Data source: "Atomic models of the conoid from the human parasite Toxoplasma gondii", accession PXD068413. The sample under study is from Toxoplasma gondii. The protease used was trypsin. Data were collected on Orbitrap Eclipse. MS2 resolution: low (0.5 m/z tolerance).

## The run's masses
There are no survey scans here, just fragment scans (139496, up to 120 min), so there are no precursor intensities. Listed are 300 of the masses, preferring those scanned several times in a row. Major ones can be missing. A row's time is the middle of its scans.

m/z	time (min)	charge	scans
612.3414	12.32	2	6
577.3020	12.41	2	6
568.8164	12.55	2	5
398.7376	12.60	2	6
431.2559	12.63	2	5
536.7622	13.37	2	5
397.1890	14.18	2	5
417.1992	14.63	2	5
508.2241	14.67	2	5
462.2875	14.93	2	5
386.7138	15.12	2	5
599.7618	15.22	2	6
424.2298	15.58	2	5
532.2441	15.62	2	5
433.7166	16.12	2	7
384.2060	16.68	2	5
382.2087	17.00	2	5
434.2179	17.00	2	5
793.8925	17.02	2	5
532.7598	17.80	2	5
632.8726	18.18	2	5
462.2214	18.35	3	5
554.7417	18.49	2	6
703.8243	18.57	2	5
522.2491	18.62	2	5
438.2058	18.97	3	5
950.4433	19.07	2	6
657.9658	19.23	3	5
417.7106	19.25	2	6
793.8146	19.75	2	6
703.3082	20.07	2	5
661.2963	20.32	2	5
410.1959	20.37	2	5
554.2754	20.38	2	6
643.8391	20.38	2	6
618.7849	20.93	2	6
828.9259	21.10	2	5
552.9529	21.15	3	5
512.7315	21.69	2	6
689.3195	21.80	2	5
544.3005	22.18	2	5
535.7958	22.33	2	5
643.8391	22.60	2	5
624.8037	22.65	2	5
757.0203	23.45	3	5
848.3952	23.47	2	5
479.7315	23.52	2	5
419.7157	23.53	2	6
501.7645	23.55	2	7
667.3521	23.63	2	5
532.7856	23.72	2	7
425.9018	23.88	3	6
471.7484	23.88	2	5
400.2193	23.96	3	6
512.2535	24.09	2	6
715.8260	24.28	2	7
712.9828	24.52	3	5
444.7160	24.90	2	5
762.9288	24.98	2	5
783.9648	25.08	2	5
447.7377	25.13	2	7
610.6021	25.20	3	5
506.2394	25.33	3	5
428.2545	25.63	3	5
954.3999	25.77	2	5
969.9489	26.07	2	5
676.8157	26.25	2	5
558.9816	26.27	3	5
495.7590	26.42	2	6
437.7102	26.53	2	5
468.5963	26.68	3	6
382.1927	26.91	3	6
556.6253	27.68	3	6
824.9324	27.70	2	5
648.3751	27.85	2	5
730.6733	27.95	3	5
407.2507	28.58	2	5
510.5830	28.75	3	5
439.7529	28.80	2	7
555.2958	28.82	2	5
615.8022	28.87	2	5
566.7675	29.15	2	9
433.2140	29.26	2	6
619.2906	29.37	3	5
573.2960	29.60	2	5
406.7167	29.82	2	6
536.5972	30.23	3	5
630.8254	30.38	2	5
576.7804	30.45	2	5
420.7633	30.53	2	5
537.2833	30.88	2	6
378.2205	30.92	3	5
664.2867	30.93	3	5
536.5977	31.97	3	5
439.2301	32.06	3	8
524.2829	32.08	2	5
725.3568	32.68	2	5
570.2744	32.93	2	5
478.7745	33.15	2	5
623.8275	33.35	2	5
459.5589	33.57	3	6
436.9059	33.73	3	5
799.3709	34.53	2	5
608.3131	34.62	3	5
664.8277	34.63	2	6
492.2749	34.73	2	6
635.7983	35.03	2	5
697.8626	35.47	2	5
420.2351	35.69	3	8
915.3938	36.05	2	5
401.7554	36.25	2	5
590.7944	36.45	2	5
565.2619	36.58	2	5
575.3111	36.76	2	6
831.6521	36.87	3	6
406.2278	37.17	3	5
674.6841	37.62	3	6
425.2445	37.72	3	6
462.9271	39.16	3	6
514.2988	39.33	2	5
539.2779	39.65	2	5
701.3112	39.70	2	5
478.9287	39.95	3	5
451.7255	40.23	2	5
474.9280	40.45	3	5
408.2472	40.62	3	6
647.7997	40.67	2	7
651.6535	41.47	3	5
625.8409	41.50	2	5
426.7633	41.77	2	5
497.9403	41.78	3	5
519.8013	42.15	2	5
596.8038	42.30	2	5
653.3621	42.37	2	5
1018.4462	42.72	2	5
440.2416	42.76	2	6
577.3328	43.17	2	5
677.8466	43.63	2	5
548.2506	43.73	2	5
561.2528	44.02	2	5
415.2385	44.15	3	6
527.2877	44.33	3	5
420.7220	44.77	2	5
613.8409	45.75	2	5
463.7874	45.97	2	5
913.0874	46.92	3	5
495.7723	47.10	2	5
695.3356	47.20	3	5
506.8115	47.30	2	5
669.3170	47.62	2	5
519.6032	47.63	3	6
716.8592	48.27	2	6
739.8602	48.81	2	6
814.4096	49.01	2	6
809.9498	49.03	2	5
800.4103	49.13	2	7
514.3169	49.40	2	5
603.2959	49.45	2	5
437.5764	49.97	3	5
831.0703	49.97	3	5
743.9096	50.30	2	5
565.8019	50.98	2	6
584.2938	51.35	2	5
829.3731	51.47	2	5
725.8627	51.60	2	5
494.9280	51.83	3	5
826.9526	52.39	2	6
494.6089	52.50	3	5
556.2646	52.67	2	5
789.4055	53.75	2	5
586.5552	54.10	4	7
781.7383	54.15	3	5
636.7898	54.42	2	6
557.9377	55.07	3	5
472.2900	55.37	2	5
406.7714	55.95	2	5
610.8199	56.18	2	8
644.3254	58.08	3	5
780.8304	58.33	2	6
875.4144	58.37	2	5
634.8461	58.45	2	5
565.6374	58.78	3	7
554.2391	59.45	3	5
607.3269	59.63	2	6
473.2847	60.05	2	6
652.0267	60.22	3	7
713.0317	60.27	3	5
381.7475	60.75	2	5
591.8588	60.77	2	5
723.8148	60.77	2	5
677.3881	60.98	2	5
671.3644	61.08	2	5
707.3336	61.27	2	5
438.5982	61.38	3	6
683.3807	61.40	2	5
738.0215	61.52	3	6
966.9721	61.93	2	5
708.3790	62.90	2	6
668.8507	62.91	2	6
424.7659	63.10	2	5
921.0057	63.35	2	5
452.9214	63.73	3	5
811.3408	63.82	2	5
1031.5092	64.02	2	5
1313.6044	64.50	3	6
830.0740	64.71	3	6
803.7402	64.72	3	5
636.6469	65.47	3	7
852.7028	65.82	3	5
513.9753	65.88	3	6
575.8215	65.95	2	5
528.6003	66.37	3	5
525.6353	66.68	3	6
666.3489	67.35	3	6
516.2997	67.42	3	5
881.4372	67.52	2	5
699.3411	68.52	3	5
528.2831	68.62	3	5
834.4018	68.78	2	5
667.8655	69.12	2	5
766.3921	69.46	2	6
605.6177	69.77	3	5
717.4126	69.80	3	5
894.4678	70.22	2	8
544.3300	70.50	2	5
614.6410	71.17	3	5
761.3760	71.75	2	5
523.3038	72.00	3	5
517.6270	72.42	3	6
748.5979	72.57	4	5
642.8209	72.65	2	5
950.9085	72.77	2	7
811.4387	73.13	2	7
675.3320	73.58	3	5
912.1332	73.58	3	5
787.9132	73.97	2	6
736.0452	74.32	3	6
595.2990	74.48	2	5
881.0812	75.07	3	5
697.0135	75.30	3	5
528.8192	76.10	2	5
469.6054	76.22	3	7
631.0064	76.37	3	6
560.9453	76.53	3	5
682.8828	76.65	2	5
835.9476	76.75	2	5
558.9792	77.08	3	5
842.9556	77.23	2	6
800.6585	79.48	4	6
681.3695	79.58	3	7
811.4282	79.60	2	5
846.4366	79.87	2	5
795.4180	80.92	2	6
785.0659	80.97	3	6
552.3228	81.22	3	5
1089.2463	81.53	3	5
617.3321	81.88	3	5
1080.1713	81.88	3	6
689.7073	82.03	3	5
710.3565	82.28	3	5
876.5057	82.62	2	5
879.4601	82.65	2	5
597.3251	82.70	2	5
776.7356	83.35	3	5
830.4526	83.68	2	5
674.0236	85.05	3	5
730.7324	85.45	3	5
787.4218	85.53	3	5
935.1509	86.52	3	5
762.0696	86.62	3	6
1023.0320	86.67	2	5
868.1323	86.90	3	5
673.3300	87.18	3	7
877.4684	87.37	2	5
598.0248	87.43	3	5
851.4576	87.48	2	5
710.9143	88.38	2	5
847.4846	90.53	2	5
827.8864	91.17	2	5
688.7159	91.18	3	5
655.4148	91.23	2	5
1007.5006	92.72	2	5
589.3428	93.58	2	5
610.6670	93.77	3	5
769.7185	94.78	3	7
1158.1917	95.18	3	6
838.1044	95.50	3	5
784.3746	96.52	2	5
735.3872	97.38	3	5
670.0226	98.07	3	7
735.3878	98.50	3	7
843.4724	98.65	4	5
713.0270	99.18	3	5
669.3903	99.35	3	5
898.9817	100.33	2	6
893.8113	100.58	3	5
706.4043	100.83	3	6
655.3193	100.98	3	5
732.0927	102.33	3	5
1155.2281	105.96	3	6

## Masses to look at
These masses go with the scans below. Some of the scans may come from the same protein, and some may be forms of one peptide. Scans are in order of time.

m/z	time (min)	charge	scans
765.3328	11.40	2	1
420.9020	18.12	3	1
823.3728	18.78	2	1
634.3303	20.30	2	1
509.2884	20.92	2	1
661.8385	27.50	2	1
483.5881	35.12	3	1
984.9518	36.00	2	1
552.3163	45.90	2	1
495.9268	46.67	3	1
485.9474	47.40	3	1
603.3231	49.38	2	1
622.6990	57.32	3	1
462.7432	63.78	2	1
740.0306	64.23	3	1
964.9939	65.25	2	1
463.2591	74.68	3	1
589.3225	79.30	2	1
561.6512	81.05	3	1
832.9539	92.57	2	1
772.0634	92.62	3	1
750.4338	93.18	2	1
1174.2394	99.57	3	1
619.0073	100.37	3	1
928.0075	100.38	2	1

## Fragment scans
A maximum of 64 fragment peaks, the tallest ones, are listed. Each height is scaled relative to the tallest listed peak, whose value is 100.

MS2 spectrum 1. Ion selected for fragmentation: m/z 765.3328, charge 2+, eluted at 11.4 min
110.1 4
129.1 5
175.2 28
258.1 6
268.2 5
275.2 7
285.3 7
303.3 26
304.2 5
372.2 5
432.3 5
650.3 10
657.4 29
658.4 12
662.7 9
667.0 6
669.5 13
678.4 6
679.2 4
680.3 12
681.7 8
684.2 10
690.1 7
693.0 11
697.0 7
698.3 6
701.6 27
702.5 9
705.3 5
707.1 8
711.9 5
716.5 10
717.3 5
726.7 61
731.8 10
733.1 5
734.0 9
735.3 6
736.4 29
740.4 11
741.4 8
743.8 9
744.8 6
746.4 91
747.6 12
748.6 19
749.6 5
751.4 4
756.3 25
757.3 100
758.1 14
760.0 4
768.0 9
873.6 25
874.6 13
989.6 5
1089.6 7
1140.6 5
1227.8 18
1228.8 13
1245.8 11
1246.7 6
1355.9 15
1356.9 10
Rank 1: no reliable match

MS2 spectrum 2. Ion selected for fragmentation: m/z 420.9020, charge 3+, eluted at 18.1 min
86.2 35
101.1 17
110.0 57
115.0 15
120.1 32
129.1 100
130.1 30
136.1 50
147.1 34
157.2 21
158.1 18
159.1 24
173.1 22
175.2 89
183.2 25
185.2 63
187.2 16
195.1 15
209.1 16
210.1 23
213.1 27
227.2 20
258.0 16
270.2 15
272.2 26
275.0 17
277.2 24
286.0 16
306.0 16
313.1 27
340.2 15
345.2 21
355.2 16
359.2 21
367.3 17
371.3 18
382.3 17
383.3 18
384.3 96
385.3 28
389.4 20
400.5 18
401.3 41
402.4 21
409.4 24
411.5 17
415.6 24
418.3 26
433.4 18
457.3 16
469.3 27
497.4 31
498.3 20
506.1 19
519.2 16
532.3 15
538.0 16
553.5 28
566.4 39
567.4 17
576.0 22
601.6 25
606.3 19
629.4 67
Rank 1: RLNLSASTAAEK
Probability: 99%
Protein: Uncharacterized protein (TGRH88_081980, A0A7J6K4I6)
Fragment assignments: 86.2 -> imm L/I, 129.1 -> a1 or y1-H2O, 147.1 -> y1, 270.2 -> b2, 384.3 -> b3, 385.3 -> b3 13C, 418.3 -> y4, 497.4 -> b4, 519.2 -> y5, 566.4 -> b5-H2O, 567.4 -> b5-H2O 13C, 606.3 -> y6

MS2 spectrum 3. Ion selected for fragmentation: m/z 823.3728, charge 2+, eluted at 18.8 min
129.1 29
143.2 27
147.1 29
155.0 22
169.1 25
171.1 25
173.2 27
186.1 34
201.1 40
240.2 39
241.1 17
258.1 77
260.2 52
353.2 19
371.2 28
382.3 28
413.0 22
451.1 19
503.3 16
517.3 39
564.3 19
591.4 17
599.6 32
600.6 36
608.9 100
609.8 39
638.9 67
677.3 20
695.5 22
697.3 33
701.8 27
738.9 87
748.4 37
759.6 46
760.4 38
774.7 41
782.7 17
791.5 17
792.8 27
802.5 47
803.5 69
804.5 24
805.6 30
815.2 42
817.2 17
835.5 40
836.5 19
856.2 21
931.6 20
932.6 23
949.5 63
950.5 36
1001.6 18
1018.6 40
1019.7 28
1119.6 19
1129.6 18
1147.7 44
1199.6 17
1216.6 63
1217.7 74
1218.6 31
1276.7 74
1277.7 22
Rank 1: GQEDPGLNSGSSPASSR
Probability: 90%
Protein: Uncharacterized protein (TGRH88_081980, A0A7J6K4I6)
Fragment assignments: 169.1 -> b2-NH3, 186.1 -> b2, 517.3 -> y5, 608.9 -> y13++, 697.3 -> b7, 748.4 -> y8, 835.5 -> y9, 836.5 -> y9 13C, 949.5 -> y10, 950.5 -> y10 13C, 1119.6 -> y12, 1129.6 -> b12, 1199.6 -> y13-NH3, 1216.6 -> y13

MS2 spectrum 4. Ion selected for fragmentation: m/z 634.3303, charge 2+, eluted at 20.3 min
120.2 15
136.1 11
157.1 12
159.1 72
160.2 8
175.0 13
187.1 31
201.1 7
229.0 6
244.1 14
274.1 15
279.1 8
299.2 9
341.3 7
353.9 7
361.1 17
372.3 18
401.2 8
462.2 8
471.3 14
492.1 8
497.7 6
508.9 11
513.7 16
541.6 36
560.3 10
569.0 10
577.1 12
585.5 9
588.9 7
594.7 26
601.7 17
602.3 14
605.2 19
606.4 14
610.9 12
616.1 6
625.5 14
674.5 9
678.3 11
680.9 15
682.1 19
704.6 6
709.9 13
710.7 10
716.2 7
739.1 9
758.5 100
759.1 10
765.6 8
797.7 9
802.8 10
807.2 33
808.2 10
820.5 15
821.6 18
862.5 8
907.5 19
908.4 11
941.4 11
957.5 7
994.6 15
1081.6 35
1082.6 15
Rank 1: SVSSSFSDVKPK
Probability: 99%
Protein: Uncharacterized protein (TGRH88_081980, A0A7J6K4I6)
Fragment assignments: 120.2 -> imm F, 159.1 -> a2, 187.1 -> b2, 244.1 -> y2, 274.1 -> b3, 361.1 -> b4, 372.3 -> y3, 471.3 -> y4, 497.7 -> y9++, 541.6 -> y10++, 625.5 -> precursor-H2O++, 820.5 -> y7, 907.5 -> y8, 908.4 -> y8 13C, 994.6 -> y9, 1081.6 -> y10, 1082.6 -> y10 13C

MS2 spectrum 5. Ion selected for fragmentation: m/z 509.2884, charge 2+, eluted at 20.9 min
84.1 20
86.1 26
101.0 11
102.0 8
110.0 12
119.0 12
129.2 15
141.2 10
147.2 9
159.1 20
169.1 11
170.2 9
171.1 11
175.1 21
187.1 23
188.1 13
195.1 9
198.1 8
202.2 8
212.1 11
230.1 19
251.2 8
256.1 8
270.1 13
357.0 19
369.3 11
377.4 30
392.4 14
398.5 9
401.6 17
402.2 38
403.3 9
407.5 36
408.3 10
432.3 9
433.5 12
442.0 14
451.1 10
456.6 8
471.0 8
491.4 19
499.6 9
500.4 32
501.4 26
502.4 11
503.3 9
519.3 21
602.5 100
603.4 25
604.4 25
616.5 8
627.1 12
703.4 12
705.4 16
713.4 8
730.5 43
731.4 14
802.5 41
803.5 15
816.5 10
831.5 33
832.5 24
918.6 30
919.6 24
Rank 1: VSTQTVNLR
Probability: 99%
Protein: Uncharacterized protein (TGRH88_081980, A0A7J6K4I6)
Fragment assignments: 86.1 -> imm L/I, 159.1 -> a2, 169.1 -> b2-H2O, 175.1 -> y1, 187.1 -> b2, 251.2 -> y4++, 270.1 -> b3-H2O or y2-H2O, 402.2 -> y3, 403.3 -> y3 13C, 407.5 -> y7-H2O++, 500.4 -> precursor-H2O++, 602.5 -> y5, 603.4 -> y5 13C, 616.5 -> b6, 713.4 -> b7-NH3 or y6-NH3, 730.5 -> y6, 731.4 -> y6 13C, 831.5 -> y7, 918.6 -> y8

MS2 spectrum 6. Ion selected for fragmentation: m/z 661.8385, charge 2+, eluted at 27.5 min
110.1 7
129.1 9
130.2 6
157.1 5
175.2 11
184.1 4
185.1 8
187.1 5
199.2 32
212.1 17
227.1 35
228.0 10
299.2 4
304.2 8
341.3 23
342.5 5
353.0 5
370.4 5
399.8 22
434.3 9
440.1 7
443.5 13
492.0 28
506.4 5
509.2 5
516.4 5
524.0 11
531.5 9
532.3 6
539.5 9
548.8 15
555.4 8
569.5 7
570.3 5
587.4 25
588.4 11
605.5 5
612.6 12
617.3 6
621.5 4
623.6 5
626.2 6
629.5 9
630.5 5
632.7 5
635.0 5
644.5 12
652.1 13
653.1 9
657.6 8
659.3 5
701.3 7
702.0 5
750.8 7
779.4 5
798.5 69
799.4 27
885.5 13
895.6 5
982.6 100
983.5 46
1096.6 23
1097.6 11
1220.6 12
Rank 1: LLNPSPNPGEER
Probability: 99%
Protein: Uncharacterized protein (TGRH88_081980, A0A7J6K4I6)
Fragment assignments: 157.1 -> y1-H2O, 175.2 -> y1, 199.2 -> a2, 227.1 -> b2, 304.2 -> y2, 341.3 -> b3, 399.8 -> y7++, 434.3 -> y8-H2O++, 443.5 -> y8++, 492.0 -> y9++, 548.8 -> y10++, 587.4 -> y5, 588.4 -> y5 13C, 701.3 -> y6, 798.5 -> y7, 799.4 -> y7 13C, 885.5 -> y8, 982.6 -> y9, 983.5 -> y9 13C, 1096.6 -> y10, 1097.6 -> y10 13C

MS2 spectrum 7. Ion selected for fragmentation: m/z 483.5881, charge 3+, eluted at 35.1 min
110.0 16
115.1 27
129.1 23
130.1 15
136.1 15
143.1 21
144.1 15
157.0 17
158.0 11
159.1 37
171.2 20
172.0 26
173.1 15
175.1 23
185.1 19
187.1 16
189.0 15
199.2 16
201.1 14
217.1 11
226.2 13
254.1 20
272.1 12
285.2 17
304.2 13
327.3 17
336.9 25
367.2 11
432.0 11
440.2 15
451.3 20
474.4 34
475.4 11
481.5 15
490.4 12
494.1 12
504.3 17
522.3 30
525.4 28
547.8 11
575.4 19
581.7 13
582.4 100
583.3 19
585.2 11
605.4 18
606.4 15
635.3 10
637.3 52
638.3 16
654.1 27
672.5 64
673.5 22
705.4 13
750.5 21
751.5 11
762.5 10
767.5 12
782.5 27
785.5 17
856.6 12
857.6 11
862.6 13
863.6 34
Rank 1: AAPDTHALPASLER
Probability: 99%
Protein: Uncharacterized protein (TGRH88_081980, A0A7J6K4I6)
Fragment assignments: 110.0 -> imm H, 115.1 -> a2, 143.1 -> b2, 175.1 -> y1, 304.2 -> y2, 504.3 -> y4, 547.8 -> y10++, 575.4 -> y5, 605.4 -> y11++, 654.1 -> y12++, 672.5 -> y6, 673.5 -> y6 13C, 785.5 -> y7, 856.6 -> y8

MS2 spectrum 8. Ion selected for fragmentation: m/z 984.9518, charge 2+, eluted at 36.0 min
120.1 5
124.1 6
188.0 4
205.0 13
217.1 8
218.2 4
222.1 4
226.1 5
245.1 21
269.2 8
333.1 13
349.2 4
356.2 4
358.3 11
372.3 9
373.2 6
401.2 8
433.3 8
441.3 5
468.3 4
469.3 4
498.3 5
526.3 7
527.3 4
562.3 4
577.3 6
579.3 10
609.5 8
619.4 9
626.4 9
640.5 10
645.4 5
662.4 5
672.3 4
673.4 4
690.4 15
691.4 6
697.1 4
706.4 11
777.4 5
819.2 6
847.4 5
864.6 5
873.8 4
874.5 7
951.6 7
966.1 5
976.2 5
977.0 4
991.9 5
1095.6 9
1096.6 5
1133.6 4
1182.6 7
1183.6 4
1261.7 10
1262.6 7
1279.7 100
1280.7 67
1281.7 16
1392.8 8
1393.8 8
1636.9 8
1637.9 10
Rank 1: GM[+15.9949]QPFLPSGSSSASGEGSAAK
Probability: 99%
Protein: Uncharacterized protein (TGRH88_081980, A0A7J6K4I6)
Fragment assignments: 120.1 -> imm F, 205.0 -> b2, 333.1 -> b3, 358.3 -> y4-H2O, 433.3 -> y5, 562.3 -> y6, 577.3 -> b5, 619.4 -> y7, 640.5 -> y15++, 662.4 -> a6, 672.3 -> b6-H2O, 690.4 -> b6, 691.4 -> b6 13C, 697.1 -> y16++, 706.4 -> y8, 777.4 -> y9, 847.4 -> y10-NH3, 864.6 -> y10, 874.5 -> b8, 951.6 -> y11, 976.2 -> precursor-H2O++, 1095.6 -> y13, 1096.6 -> y13 13C, 1182.6 -> y14, 1183.6 -> y14 13C, 1261.7 -> y15-H2O, 1279.7 -> y15, 1280.7 -> y15 13C, 1392.8 -> y16, 1393.8 -> y16 13C, 1636.9 -> y18, 1637.9 -> y18 13C

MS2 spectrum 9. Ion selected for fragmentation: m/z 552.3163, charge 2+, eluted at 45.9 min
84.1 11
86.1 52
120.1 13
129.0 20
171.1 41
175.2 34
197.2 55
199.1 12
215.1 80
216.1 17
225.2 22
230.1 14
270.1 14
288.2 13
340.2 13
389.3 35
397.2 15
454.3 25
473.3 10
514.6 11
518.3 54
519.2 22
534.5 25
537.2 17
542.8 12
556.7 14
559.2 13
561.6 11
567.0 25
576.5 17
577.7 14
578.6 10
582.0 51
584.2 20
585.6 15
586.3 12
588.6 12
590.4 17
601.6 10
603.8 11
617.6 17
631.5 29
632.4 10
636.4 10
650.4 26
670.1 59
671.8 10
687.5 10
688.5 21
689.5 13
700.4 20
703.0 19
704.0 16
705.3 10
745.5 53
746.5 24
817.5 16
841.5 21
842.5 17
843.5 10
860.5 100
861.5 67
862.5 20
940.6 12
Rank 1: VAVALLSGM[+15.9949]AR
Probability: 98%
Protein: Uncharacterized protein (TGRH88_081980, A0A7J6K4I6)
Fragment assignments: 86.1 -> imm L/I, 171.1 -> b2, 175.2 -> y1, 270.1 -> b3, 454.3 -> b5, 537.2 -> y5, 636.4 -> b7-H2O, 650.4 -> y6

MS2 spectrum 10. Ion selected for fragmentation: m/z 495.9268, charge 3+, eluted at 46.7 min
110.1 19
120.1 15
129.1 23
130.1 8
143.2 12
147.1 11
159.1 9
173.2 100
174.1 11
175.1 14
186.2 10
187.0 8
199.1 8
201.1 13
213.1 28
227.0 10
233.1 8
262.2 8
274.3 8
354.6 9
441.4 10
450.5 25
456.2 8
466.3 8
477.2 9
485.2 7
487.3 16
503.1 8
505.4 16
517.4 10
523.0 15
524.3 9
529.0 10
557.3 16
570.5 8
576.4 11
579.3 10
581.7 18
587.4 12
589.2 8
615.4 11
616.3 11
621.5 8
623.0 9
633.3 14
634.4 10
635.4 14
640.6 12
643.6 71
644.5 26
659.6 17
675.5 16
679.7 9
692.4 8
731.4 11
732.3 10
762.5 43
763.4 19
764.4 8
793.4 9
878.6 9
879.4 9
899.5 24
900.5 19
Rank 1: SLGDTLHSVATAGTR
Probability: 99%
Protein: Uncharacterized protein (TGRH88_081980, A0A7J6K4I6)
Fragment assignments: 110.1 -> imm H, 173.2 -> a2, 175.1 -> y1, 201.1 -> b2, 450.5 -> y9++, 487.3 -> y5-H2O, 505.4 -> y5, 557.3 -> y11++, 576.4 -> y6, 587.4 -> b6, 643.6 -> y13++, 675.5 -> y7, 762.5 -> y8, 763.4 -> y8 13C, 793.4 -> b8-H2O, 899.5 -> y9

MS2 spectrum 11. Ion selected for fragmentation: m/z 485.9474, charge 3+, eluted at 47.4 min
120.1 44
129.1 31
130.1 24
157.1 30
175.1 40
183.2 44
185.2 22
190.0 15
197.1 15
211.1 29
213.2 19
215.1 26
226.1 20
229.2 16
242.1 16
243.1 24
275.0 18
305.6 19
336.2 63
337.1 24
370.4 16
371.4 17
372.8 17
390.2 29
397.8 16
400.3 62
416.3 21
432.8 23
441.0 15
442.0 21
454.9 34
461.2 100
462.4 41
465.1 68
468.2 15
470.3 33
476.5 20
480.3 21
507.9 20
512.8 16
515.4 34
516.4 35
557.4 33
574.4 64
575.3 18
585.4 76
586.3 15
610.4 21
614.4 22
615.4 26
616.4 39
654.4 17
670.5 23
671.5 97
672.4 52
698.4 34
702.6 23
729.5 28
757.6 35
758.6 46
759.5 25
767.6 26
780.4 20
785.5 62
Rank 1: LRDSILSPLASQR
Probability: 98%
Protein: Uncharacterized protein (TGRH88_081980, A0A7J6K4I6)
Fragment assignments: 175.1 -> y1, 336.2 -> y6++, 390.2 -> y3, 432.8 -> b8-H2O++, 442.0 -> b8++, 461.2 -> y4, 462.4 -> y4 13C, 574.4 -> y5, 575.3 -> y5 13C, 585.4 -> b5, 586.3 -> b5 13C, 654.4 -> y6-NH3, 671.5 -> y6, 672.4 -> y6 13C, 698.4 -> b6, 758.6 -> y7, 759.5 -> y7 13C, 785.5 -> b7

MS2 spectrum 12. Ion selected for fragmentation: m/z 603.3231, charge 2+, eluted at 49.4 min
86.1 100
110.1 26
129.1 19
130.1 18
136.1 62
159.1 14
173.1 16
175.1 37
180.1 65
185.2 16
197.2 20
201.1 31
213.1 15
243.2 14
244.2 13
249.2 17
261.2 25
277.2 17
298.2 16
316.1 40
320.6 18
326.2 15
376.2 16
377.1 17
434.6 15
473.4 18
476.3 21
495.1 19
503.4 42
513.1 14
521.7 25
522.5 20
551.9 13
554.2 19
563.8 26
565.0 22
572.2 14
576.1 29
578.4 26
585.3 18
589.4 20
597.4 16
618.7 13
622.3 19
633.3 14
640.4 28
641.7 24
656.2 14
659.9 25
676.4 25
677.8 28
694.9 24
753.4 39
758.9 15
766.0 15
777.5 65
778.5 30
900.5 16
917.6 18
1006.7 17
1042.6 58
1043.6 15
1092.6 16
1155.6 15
Rank 1: LSDITSLTEAR
Probability: 99%
Protein: Uncharacterized protein (TGRH88_081980, A0A7J6K4I6)
Fragment assignments: 173.1 -> a2, 175.1 -> y1, 201.1 -> b2, 298.2 -> b3-H2O, 316.1 -> b3, 476.3 -> y4, 503.4 -> y9++, 589.4 -> y5, 676.4 -> y6, 777.5 -> y7, 778.5 -> y7 13C, 1092.6 -> y10

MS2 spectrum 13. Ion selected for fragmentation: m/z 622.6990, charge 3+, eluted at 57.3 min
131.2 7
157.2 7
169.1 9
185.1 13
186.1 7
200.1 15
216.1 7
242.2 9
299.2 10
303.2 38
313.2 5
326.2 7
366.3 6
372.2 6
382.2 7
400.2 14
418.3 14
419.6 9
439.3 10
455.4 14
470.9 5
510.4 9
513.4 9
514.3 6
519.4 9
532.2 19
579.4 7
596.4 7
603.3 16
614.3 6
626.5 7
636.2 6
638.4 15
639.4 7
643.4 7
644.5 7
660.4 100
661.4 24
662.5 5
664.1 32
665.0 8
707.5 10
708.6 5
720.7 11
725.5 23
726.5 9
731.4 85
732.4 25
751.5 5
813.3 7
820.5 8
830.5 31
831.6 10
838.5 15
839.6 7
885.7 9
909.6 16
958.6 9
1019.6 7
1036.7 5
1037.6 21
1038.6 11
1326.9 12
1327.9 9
Rank 1: LQNALPASSVSTALPIRK
Probability: 95%
Protein: Uncharacterized protein (TGRH88_081980, A0A7J6K4I6)
Fragment assignments: 242.2 -> b2, 303.2 -> y2, 513.4 -> y4, 626.5 -> y5, 664.1 -> y13++, 720.7 -> y14++, 813.3 -> y16++, 885.7 -> y8, 1326.9 -> y13, 1327.9 -> y13 13C

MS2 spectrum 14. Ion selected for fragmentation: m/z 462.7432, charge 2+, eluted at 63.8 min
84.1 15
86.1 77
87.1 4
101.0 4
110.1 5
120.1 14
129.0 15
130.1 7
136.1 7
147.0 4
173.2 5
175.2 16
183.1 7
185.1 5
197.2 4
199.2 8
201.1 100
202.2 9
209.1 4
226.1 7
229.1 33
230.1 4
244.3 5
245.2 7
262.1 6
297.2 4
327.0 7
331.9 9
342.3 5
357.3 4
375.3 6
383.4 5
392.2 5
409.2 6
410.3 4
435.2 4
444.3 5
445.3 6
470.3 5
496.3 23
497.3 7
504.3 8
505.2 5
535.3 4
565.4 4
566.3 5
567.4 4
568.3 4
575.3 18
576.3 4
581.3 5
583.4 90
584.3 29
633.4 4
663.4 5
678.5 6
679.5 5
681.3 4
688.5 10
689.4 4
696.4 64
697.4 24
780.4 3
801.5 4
Rank 1: DLLSSFSR
Probability: 99%
Protein: Uncharacterized protein (TGRH88_081980, A0A7J6K4I6)
Fragment assignments: 86.1 -> imm L/I, 120.1 -> imm F, 175.2 -> y1, 201.1 -> a2, 229.1 -> b2, 245.2 -> y2-NH3, 262.1 -> y2, 342.3 -> b3, 392.2 -> y3-NH3, 409.2 -> y3, 496.3 -> y4, 497.3 -> y4 13C, 566.3 -> y5-NH3, 583.4 -> y5, 584.3 -> y5 13C, 663.4 -> b6, 696.4 -> y6, 697.4 -> y6 13C

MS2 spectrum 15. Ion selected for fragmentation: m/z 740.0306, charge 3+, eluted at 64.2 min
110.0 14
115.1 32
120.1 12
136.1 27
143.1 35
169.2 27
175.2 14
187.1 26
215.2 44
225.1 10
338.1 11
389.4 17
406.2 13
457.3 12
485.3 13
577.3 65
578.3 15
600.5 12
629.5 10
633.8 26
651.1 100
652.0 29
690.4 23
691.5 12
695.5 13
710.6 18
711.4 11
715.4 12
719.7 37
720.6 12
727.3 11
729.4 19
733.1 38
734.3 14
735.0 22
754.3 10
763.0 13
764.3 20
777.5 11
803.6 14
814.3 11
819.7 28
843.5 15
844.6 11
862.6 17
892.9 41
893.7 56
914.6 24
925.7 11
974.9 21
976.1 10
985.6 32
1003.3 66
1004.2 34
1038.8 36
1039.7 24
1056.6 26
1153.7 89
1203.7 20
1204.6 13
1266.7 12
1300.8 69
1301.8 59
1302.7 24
Rank 1: AAAGYFLSHPPEDGDTTVLTR
Probability: 99%
Protein: Uncharacterized protein (TGRH88_081980, A0A7J6K4I6)
Fragment assignments: 110.0 -> imm H, 115.1 -> a2, 120.1 -> imm F, 136.1 -> imm Y, 143.1 -> b2, 175.2 -> y1, 389.4 -> y3, 406.2 -> a5, 651.1 -> y12++, 690.4 -> y6, 691.5 -> y6 13C, 719.7 -> y13++, 763.0 -> y14++, 819.7 -> y15++, 862.6 -> y8, 892.9 -> y16++, 974.9 -> y17++, 1003.3 -> y18++, 1038.8 -> y19++, 1203.7 -> y11, 1204.6 -> y11 13C, 1300.8 -> y12, 1301.8 -> y12 13C

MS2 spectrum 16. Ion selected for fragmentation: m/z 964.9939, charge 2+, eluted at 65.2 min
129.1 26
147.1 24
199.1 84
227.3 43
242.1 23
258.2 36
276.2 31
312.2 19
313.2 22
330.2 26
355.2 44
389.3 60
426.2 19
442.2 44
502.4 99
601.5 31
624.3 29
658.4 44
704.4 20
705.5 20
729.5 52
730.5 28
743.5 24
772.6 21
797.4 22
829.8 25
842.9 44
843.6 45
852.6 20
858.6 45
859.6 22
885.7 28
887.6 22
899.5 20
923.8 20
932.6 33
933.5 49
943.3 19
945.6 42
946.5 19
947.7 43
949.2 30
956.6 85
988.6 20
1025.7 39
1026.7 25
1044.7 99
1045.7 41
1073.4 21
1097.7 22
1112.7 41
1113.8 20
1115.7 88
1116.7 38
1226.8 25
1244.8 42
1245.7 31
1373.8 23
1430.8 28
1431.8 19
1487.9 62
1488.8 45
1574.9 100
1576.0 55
Rank 1: LLQSGGEEAGEEAGVLLEK
Probability: 99%
Protein: Uncharacterized protein (TGRH88_081980, A0A7J6K4I6)
Fragment assignments: 129.1 -> y1-H2O, 147.1 -> y1, 199.1 -> a2, 227.3 -> b2, 276.2 -> y2, 355.2 -> b3, 389.3 -> y3, 502.4 -> y4, 601.5 -> y5, 658.4 -> y6, 729.5 -> y7, 730.5 -> y7 13C, 797.4 -> b8-NH3, 858.6 -> y8, 859.6 -> y8 13C, 1044.7 -> y10, 1045.7 -> y10 13C, 1097.7 -> y11-H2O, 1115.7 -> y11, 1116.7 -> y11 13C, 1226.8 -> y12-H2O, 1244.8 -> y12, 1245.7 -> y12 13C, 1373.8 -> y13, 1430.8 -> y14, 1431.8 -> y14 13C, 1487.9 -> y15, 1488.8 -> y15 13C, 1574.9 -> y16, 1576.0 -> y16 13C

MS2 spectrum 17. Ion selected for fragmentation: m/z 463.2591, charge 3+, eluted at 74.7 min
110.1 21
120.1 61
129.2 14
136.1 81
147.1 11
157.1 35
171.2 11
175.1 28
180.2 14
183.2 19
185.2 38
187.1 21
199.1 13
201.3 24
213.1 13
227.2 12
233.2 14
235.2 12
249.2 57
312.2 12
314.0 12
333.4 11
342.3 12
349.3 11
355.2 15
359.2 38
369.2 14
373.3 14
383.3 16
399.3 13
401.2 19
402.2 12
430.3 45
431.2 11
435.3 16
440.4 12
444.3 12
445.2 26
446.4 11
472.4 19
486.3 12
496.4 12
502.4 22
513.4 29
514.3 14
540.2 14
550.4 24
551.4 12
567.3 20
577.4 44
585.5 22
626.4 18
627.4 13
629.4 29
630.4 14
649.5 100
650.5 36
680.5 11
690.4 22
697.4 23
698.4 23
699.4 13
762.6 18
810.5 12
Rank 1: ETVALALLM[+15.9949]APSR
Probability: 99%
Protein: Uncharacterized protein (TGRH88_081980, A0A7J6K4I6)
Fragment assignments: 157.1 -> y1-H2O, 175.1 -> y1, 213.1 -> b2-H2O, 312.2 -> b3-H2O, 342.3 -> y3-NH3, 359.2 -> y3, 373.3 -> a4, 401.2 -> b4, 430.3 -> y4, 431.2 -> y4 13C, 496.4 -> b5-H2O, 567.3 -> b6-H2O, 577.4 -> y5, 680.5 -> b7-H2O, 690.4 -> y6, 698.4 -> b7, 699.4 -> b7 13C

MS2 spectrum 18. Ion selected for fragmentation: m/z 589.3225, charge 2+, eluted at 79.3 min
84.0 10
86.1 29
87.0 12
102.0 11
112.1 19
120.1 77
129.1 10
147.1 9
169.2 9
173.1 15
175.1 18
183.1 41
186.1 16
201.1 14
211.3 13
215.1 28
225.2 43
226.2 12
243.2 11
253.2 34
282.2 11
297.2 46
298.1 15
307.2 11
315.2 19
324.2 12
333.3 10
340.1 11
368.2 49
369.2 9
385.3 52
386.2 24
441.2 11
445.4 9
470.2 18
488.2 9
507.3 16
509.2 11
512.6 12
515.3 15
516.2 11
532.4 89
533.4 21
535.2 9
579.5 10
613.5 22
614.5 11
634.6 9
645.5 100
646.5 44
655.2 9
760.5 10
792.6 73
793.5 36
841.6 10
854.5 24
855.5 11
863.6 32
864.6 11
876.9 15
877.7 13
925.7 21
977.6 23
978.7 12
Rank 1: EANAFLFPLR
Probability: 99%
Protein: Uncharacterized protein (TGRH88_081980, A0A7J6K4I6)
Fragment assignments: 86.1 -> imm L/I, 120.1 -> imm F, 173.1 -> a2, 175.1 -> y1, 183.1 -> b2-H2O, 201.1 -> b2, 297.2 -> b3-H2O, 315.2 -> b3, 368.2 -> b4-H2O, 385.3 -> y3, 386.2 -> b4, 515.3 -> b5-H2O or y4-NH3, 532.4 -> y4, 533.4 -> y4 13C, 645.5 -> y5, 646.5 -> y5 13C, 792.6 -> y6, 863.6 -> y7, 864.6 -> y7 13C, 977.6 -> y8, 978.7 -> y8 13C

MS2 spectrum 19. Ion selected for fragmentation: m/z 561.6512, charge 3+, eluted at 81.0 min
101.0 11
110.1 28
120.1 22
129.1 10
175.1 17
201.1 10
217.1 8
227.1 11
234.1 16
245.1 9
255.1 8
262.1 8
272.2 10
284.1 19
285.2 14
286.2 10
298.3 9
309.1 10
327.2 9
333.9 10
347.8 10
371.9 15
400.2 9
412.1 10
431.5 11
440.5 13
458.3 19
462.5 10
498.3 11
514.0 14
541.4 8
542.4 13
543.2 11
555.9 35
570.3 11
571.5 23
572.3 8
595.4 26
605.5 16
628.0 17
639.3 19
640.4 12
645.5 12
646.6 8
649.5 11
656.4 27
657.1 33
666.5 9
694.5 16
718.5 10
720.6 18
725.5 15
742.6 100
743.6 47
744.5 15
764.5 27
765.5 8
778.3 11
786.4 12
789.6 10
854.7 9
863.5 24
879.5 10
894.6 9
Rank 1: GVRPGQVAEALM[+15.9949]GLLR
Probability: 99%
Protein: Uncharacterized protein (TGRH88_081980, A0A7J6K4I6)
Fragment assignments: 129.1 -> a2, 175.1 -> y1, 298.3 -> b6++, 347.8 -> b7++, 458.3 -> y4, 555.9 -> precursor-H2O+++, 595.4 -> b6, 605.5 -> y5, 666.5 -> a7, 694.5 -> b7, 718.5 -> y6, 789.6 -> y7, 894.6 -> b9

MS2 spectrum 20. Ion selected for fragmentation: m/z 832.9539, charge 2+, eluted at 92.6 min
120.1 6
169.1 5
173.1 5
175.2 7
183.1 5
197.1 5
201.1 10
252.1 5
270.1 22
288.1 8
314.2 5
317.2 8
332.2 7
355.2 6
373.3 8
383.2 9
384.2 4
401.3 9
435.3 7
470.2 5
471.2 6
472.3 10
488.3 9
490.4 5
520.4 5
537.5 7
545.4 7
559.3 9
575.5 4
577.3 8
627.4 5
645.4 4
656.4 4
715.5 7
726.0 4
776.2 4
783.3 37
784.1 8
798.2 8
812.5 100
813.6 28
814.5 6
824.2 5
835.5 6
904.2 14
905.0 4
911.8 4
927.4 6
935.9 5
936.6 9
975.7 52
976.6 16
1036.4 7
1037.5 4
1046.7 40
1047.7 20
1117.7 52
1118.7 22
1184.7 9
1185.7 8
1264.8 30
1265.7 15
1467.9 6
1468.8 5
Rank 1: LSSLFAAYPGILDAAR
Probability: 99%
Protein: Uncharacterized protein (TGRH88_081980, A0A7J6K4I6)
Fragment assignments: 120.1 -> imm F, 173.1 -> a2, 175.2 -> y1, 183.1 -> b2-H2O, 201.1 -> b2, 270.1 -> b3-H2O, 288.1 -> b3, 317.2 -> y3, 373.3 -> a4, 383.2 -> b4-H2O, 401.3 -> b4, 488.3 -> y9++, 520.4 -> a5, 545.4 -> y5, 559.3 -> y11++, 715.5 -> y7, 812.5 -> y8, 813.6 -> y8 13C, 824.2 -> precursor-H2O++, 835.5 -> b8-H2O, 975.7 -> y9, 976.6 -> y9 13C, 1046.7 -> y10, 1047.7 -> y10 13C, 1117.7 -> y11, 1118.7 -> y11 13C, 1264.8 -> y12, 1265.7 -> y12 13C

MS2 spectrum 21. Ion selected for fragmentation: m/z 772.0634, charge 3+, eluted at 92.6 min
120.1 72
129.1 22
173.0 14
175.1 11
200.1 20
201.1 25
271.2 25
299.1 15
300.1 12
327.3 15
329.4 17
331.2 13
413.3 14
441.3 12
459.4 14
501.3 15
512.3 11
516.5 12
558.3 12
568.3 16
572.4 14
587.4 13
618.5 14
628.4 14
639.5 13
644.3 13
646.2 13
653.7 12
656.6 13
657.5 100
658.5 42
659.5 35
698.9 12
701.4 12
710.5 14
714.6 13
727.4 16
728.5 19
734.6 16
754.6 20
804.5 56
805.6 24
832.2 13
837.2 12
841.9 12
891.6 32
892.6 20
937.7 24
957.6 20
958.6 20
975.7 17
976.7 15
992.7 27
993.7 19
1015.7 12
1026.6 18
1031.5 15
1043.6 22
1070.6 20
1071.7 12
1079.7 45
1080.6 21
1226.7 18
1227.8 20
Rank 1: AAGVSSLAC[+57.0215]ASLFSTSFPTQLAK
Probability: 99%
Protein: Uncharacterized protein (TGRH88_081980, A0A7J6K4I6)
Fragment assignments: 120.1 -> imm F, 200.1 -> b3 or y2-H2O, 299.1 -> b4, 329.4 -> y6++ or b8++, 331.2 -> y3, 459.4 -> y4, 568.3 -> b7-H2O, 618.5 -> b13++, 639.5 -> y6-H2O or b8-H2O, 657.5 -> y6, 658.5 -> y6 13C, 804.5 -> y7, 805.6 -> y7 13C, 891.6 -> y8, 892.6 -> y8 13C, 992.7 -> y9, 993.7 -> y9 13C, 1070.6 -> b12-H2O, 1071.7 -> b12-H2O 13C, 1079.7 -> y10, 1080.6 -> y10 13C, 1226.7 -> y11

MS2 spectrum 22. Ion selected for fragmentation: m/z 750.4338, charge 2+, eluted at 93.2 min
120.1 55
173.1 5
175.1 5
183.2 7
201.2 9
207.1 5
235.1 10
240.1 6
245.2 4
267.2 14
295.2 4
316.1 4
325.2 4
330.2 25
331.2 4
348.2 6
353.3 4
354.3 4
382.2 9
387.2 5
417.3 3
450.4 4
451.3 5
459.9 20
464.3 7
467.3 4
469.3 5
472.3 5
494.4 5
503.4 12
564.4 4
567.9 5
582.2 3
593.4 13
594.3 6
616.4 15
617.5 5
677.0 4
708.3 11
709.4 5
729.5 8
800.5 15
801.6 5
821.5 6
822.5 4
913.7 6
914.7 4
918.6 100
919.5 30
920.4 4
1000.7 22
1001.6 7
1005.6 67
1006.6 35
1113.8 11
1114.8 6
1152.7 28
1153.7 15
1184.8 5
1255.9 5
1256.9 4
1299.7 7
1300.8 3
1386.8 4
Rank 1: FPAALSLALPSLSGR
Probability: 99%
Protein: Uncharacterized protein (TGRH88_081980, A0A7J6K4I6)
Fragment assignments: 175.1 -> y1, 245.2 -> b2, 316.1 -> b3, 387.2 -> b4, 472.3 -> a5, 616.4 -> y6, 617.5 -> y6 13C, 677.0 -> y14++, 729.5 -> y7, 800.5 -> y8, 801.6 -> y8 13C, 913.7 -> y9, 914.7 -> y9 13C, 1000.7 -> y10, 1001.6 -> y10 13C, 1113.8 -> y11, 1114.8 -> y11 13C, 1184.8 -> y12, 1255.9 -> y13, 1256.9 -> y13 13C

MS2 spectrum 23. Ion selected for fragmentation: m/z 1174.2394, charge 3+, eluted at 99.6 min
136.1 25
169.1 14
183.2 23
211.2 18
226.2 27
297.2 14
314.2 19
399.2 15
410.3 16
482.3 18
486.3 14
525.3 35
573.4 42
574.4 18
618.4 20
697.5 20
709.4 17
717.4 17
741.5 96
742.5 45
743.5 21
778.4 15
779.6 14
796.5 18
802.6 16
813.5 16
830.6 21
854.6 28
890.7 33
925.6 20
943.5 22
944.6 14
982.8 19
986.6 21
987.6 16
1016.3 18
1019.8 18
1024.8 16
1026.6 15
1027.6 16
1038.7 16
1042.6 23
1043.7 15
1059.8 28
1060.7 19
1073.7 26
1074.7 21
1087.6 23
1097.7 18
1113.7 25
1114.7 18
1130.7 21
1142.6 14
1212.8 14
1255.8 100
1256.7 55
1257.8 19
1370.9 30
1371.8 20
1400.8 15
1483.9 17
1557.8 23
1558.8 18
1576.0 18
Rank 1: EGPHFEVFVDDLGDPSPQALDPATGVLVQEGER
Probability: 90%
Protein: Uncharacterized protein (TGRH88_081980, A0A7J6K4I6)
Fragment assignments: 169.1 -> b2-H2O, 211.2 -> b4++, 618.4 -> y5, 697.5 -> b6, 717.4 -> y6, 778.4 -> b7-H2O, 796.5 -> b7, 813.5 -> y7-NH3, 830.6 -> y7, 890.7 -> y17++, 943.5 -> b8, 944.6 -> b8 13C, 982.8 -> y19++, 986.6 -> y9, 987.6 -> y9 13C, 1019.8 -> b19++, 1042.6 -> b9, 1043.7 -> b9 13C, 1059.8 -> y21-H2O++, 1087.6 -> y10, 1255.8 -> y12, 1256.7 -> y12 13C, 1370.9 -> y13, 1371.8 -> y13 13C, 1483.9 -> y14, 1557.8 -> b14, 1558.8 -> b14 13C

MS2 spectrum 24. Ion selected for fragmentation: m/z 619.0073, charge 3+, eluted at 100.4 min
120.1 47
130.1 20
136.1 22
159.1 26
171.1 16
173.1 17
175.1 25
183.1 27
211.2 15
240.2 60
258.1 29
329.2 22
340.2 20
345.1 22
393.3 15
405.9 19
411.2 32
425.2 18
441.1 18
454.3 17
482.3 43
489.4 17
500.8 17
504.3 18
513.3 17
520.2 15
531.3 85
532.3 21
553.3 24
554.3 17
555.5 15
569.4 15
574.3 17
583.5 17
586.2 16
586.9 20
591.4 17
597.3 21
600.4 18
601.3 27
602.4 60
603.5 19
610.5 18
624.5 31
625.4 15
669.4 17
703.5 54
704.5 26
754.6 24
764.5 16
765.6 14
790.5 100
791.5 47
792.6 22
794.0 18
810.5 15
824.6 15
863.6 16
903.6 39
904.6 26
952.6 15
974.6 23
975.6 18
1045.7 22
Rank 1: ASVAPLEAAAALSTAWAVR
Probability: 99%
Protein: Uncharacterized protein (TGRH88_081980, A0A7J6K4I6)
Fragment assignments: 175.1 -> y1, 240.2 -> b3-H2O, 258.1 -> b3, 329.2 -> b4, 345.1 -> y3, 405.9 -> b9++, 513.3 -> y4-H2O, 531.3 -> y4, 532.3 -> y4 13C, 602.4 -> y5, 603.5 -> y5 13C, 703.5 -> y6, 704.5 -> y6 13C, 790.5 -> y7, 810.5 -> b9, 903.6 -> y8, 904.6 -> y8 13C, 952.6 -> b11, 974.6 -> y9, 1045.7 -> y10

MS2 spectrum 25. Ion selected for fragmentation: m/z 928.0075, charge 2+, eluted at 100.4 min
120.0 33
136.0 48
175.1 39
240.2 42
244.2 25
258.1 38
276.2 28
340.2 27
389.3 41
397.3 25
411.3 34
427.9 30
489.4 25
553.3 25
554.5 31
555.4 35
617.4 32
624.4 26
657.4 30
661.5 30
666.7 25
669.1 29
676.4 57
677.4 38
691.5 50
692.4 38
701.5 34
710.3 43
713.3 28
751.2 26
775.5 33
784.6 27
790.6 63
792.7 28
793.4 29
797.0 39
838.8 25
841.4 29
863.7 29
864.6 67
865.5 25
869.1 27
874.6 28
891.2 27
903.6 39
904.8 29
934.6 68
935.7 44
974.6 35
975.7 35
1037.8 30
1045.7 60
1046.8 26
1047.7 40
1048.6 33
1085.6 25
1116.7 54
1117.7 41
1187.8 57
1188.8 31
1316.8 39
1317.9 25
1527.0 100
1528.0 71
Same neutral mass as scan 24, at another charge and at about the same time. The peaks in common include scan 24's b3, y1, y7, y8, y9 and y10.
Rank 1: ASVAPLEAAAALSTAWAVR
Probability: 99%
Protein: Uncharacterized protein (TGRH88_081980, A0A7J6K4I6)
Fragment assignments: 175.1 -> y1, 240.2 -> b3-H2O, 258.1 -> b3, 790.6 -> y7, 863.7 -> b10-H2O, 903.6 -> y8, 934.6 -> b11-H2O, 935.7 -> b11-H2O 13C, 974.6 -> y9, 1045.7 -> y10, 1046.8 -> y10 13C, 1047.7 -> b12-H2O, 1048.6 -> b12-H2O 13C, 1116.7 -> y11, 1117.7 -> y11 13C, 1187.8 -> y12, 1188.8 -> y12 13C, 1316.8 -> y13, 1317.9 -> y13 13C, 1527.0 -> y15, 1528.0 -> y15 13C

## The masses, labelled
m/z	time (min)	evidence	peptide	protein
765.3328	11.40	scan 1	no label	-
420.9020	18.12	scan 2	RLNLSASTAAEK	Uncharacterized protein (A0A7J6K4I6)
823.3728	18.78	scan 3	GQEDPGLNSGSSPASSR	Uncharacterized protein (A0A7J6K4I6)
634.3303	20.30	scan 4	SVSSSFSDVKPK	Uncharacterized protein (A0A7J6K4I6)
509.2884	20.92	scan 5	VSTQTVNLR	Uncharacterized protein (A0A7J6K4I6)
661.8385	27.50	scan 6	LLNPSPNPGEER	Uncharacterized protein (A0A7J6K4I6)
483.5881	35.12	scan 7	AAPDTHALPASLER	Uncharacterized protein (A0A7J6K4I6)
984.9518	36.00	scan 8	GM[+15.9949]QPFLPSGSSSASGEGSAAK	Uncharacterized protein (A0A7J6K4I6)
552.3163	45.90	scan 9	VAVALLSGM[+15.9949]AR	Uncharacterized protein (A0A7J6K4I6)
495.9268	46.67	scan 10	SLGDTLHSVATAGTR	Uncharacterized protein (A0A7J6K4I6)
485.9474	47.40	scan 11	LRDSILSPLASQR	Uncharacterized protein (A0A7J6K4I6)
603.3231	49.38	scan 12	LSDITSLTEAR	Uncharacterized protein (A0A7J6K4I6)
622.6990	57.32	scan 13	LQNALPASSVSTALPIRK	Uncharacterized protein (A0A7J6K4I6)
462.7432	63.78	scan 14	DLLSSFSR	Uncharacterized protein (A0A7J6K4I6)
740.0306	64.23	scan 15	AAAGYFLSHPPEDGDTTVLTR	Uncharacterized protein (A0A7J6K4I6)
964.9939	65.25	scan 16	LLQSGGEEAGEEAGVLLEK	Uncharacterized protein (A0A7J6K4I6)
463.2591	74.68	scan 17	ETVALALLM[+15.9949]APSR	Uncharacterized protein (A0A7J6K4I6)
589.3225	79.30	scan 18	EANAFLFPLR	Uncharacterized protein (A0A7J6K4I6)
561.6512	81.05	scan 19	GVRPGQVAEALM[+15.9949]GLLR	Uncharacterized protein (A0A7J6K4I6)
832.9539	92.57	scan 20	LSSLFAAYPGILDAAR	Uncharacterized protein (A0A7J6K4I6)
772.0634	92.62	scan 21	AAGVSSLAC[+57.0215]ASLFSTSFPTQLAK	Uncharacterized protein (A0A7J6K4I6)
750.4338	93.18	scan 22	FPAALSLALPSLSGR	Uncharacterized protein (A0A7J6K4I6)
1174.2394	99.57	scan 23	EGPHFEVFVDDLGDPSPQALDPATGVLVQEGER	Uncharacterized protein (A0A7J6K4I6)
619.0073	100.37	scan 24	ASVAPLEAAAALSTAWAVR	Uncharacterized protein (A0A7J6K4I6)
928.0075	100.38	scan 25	ASVAPLEAAAALSTAWAVR	Uncharacterized protein (A0A7J6K4I6)

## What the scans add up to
- Scans 2, 3, 4, 5, 6, 7, 8, 9, 10, 11, 12, 13, 14, 15, 16, 17, 18, 19, 20, 21, 22, 23, 24 and 25: 23 peptides of Uncharacterized protein (TGRH88_081980, A0A7J6K4I6). These scans cover residues 2202-2230, 2285-2305, 2439-2449, 2453-2483, 2516-2533, 2728-2739, 2858-2923, 3032-3052, 3081-3100, 3117-3131, 3243-3255, 3260-3273, 3474-3496, 3522-3540, 3607-3617, 4046-4054, 4127-4136 and 4159-4173 of its 4668 residues.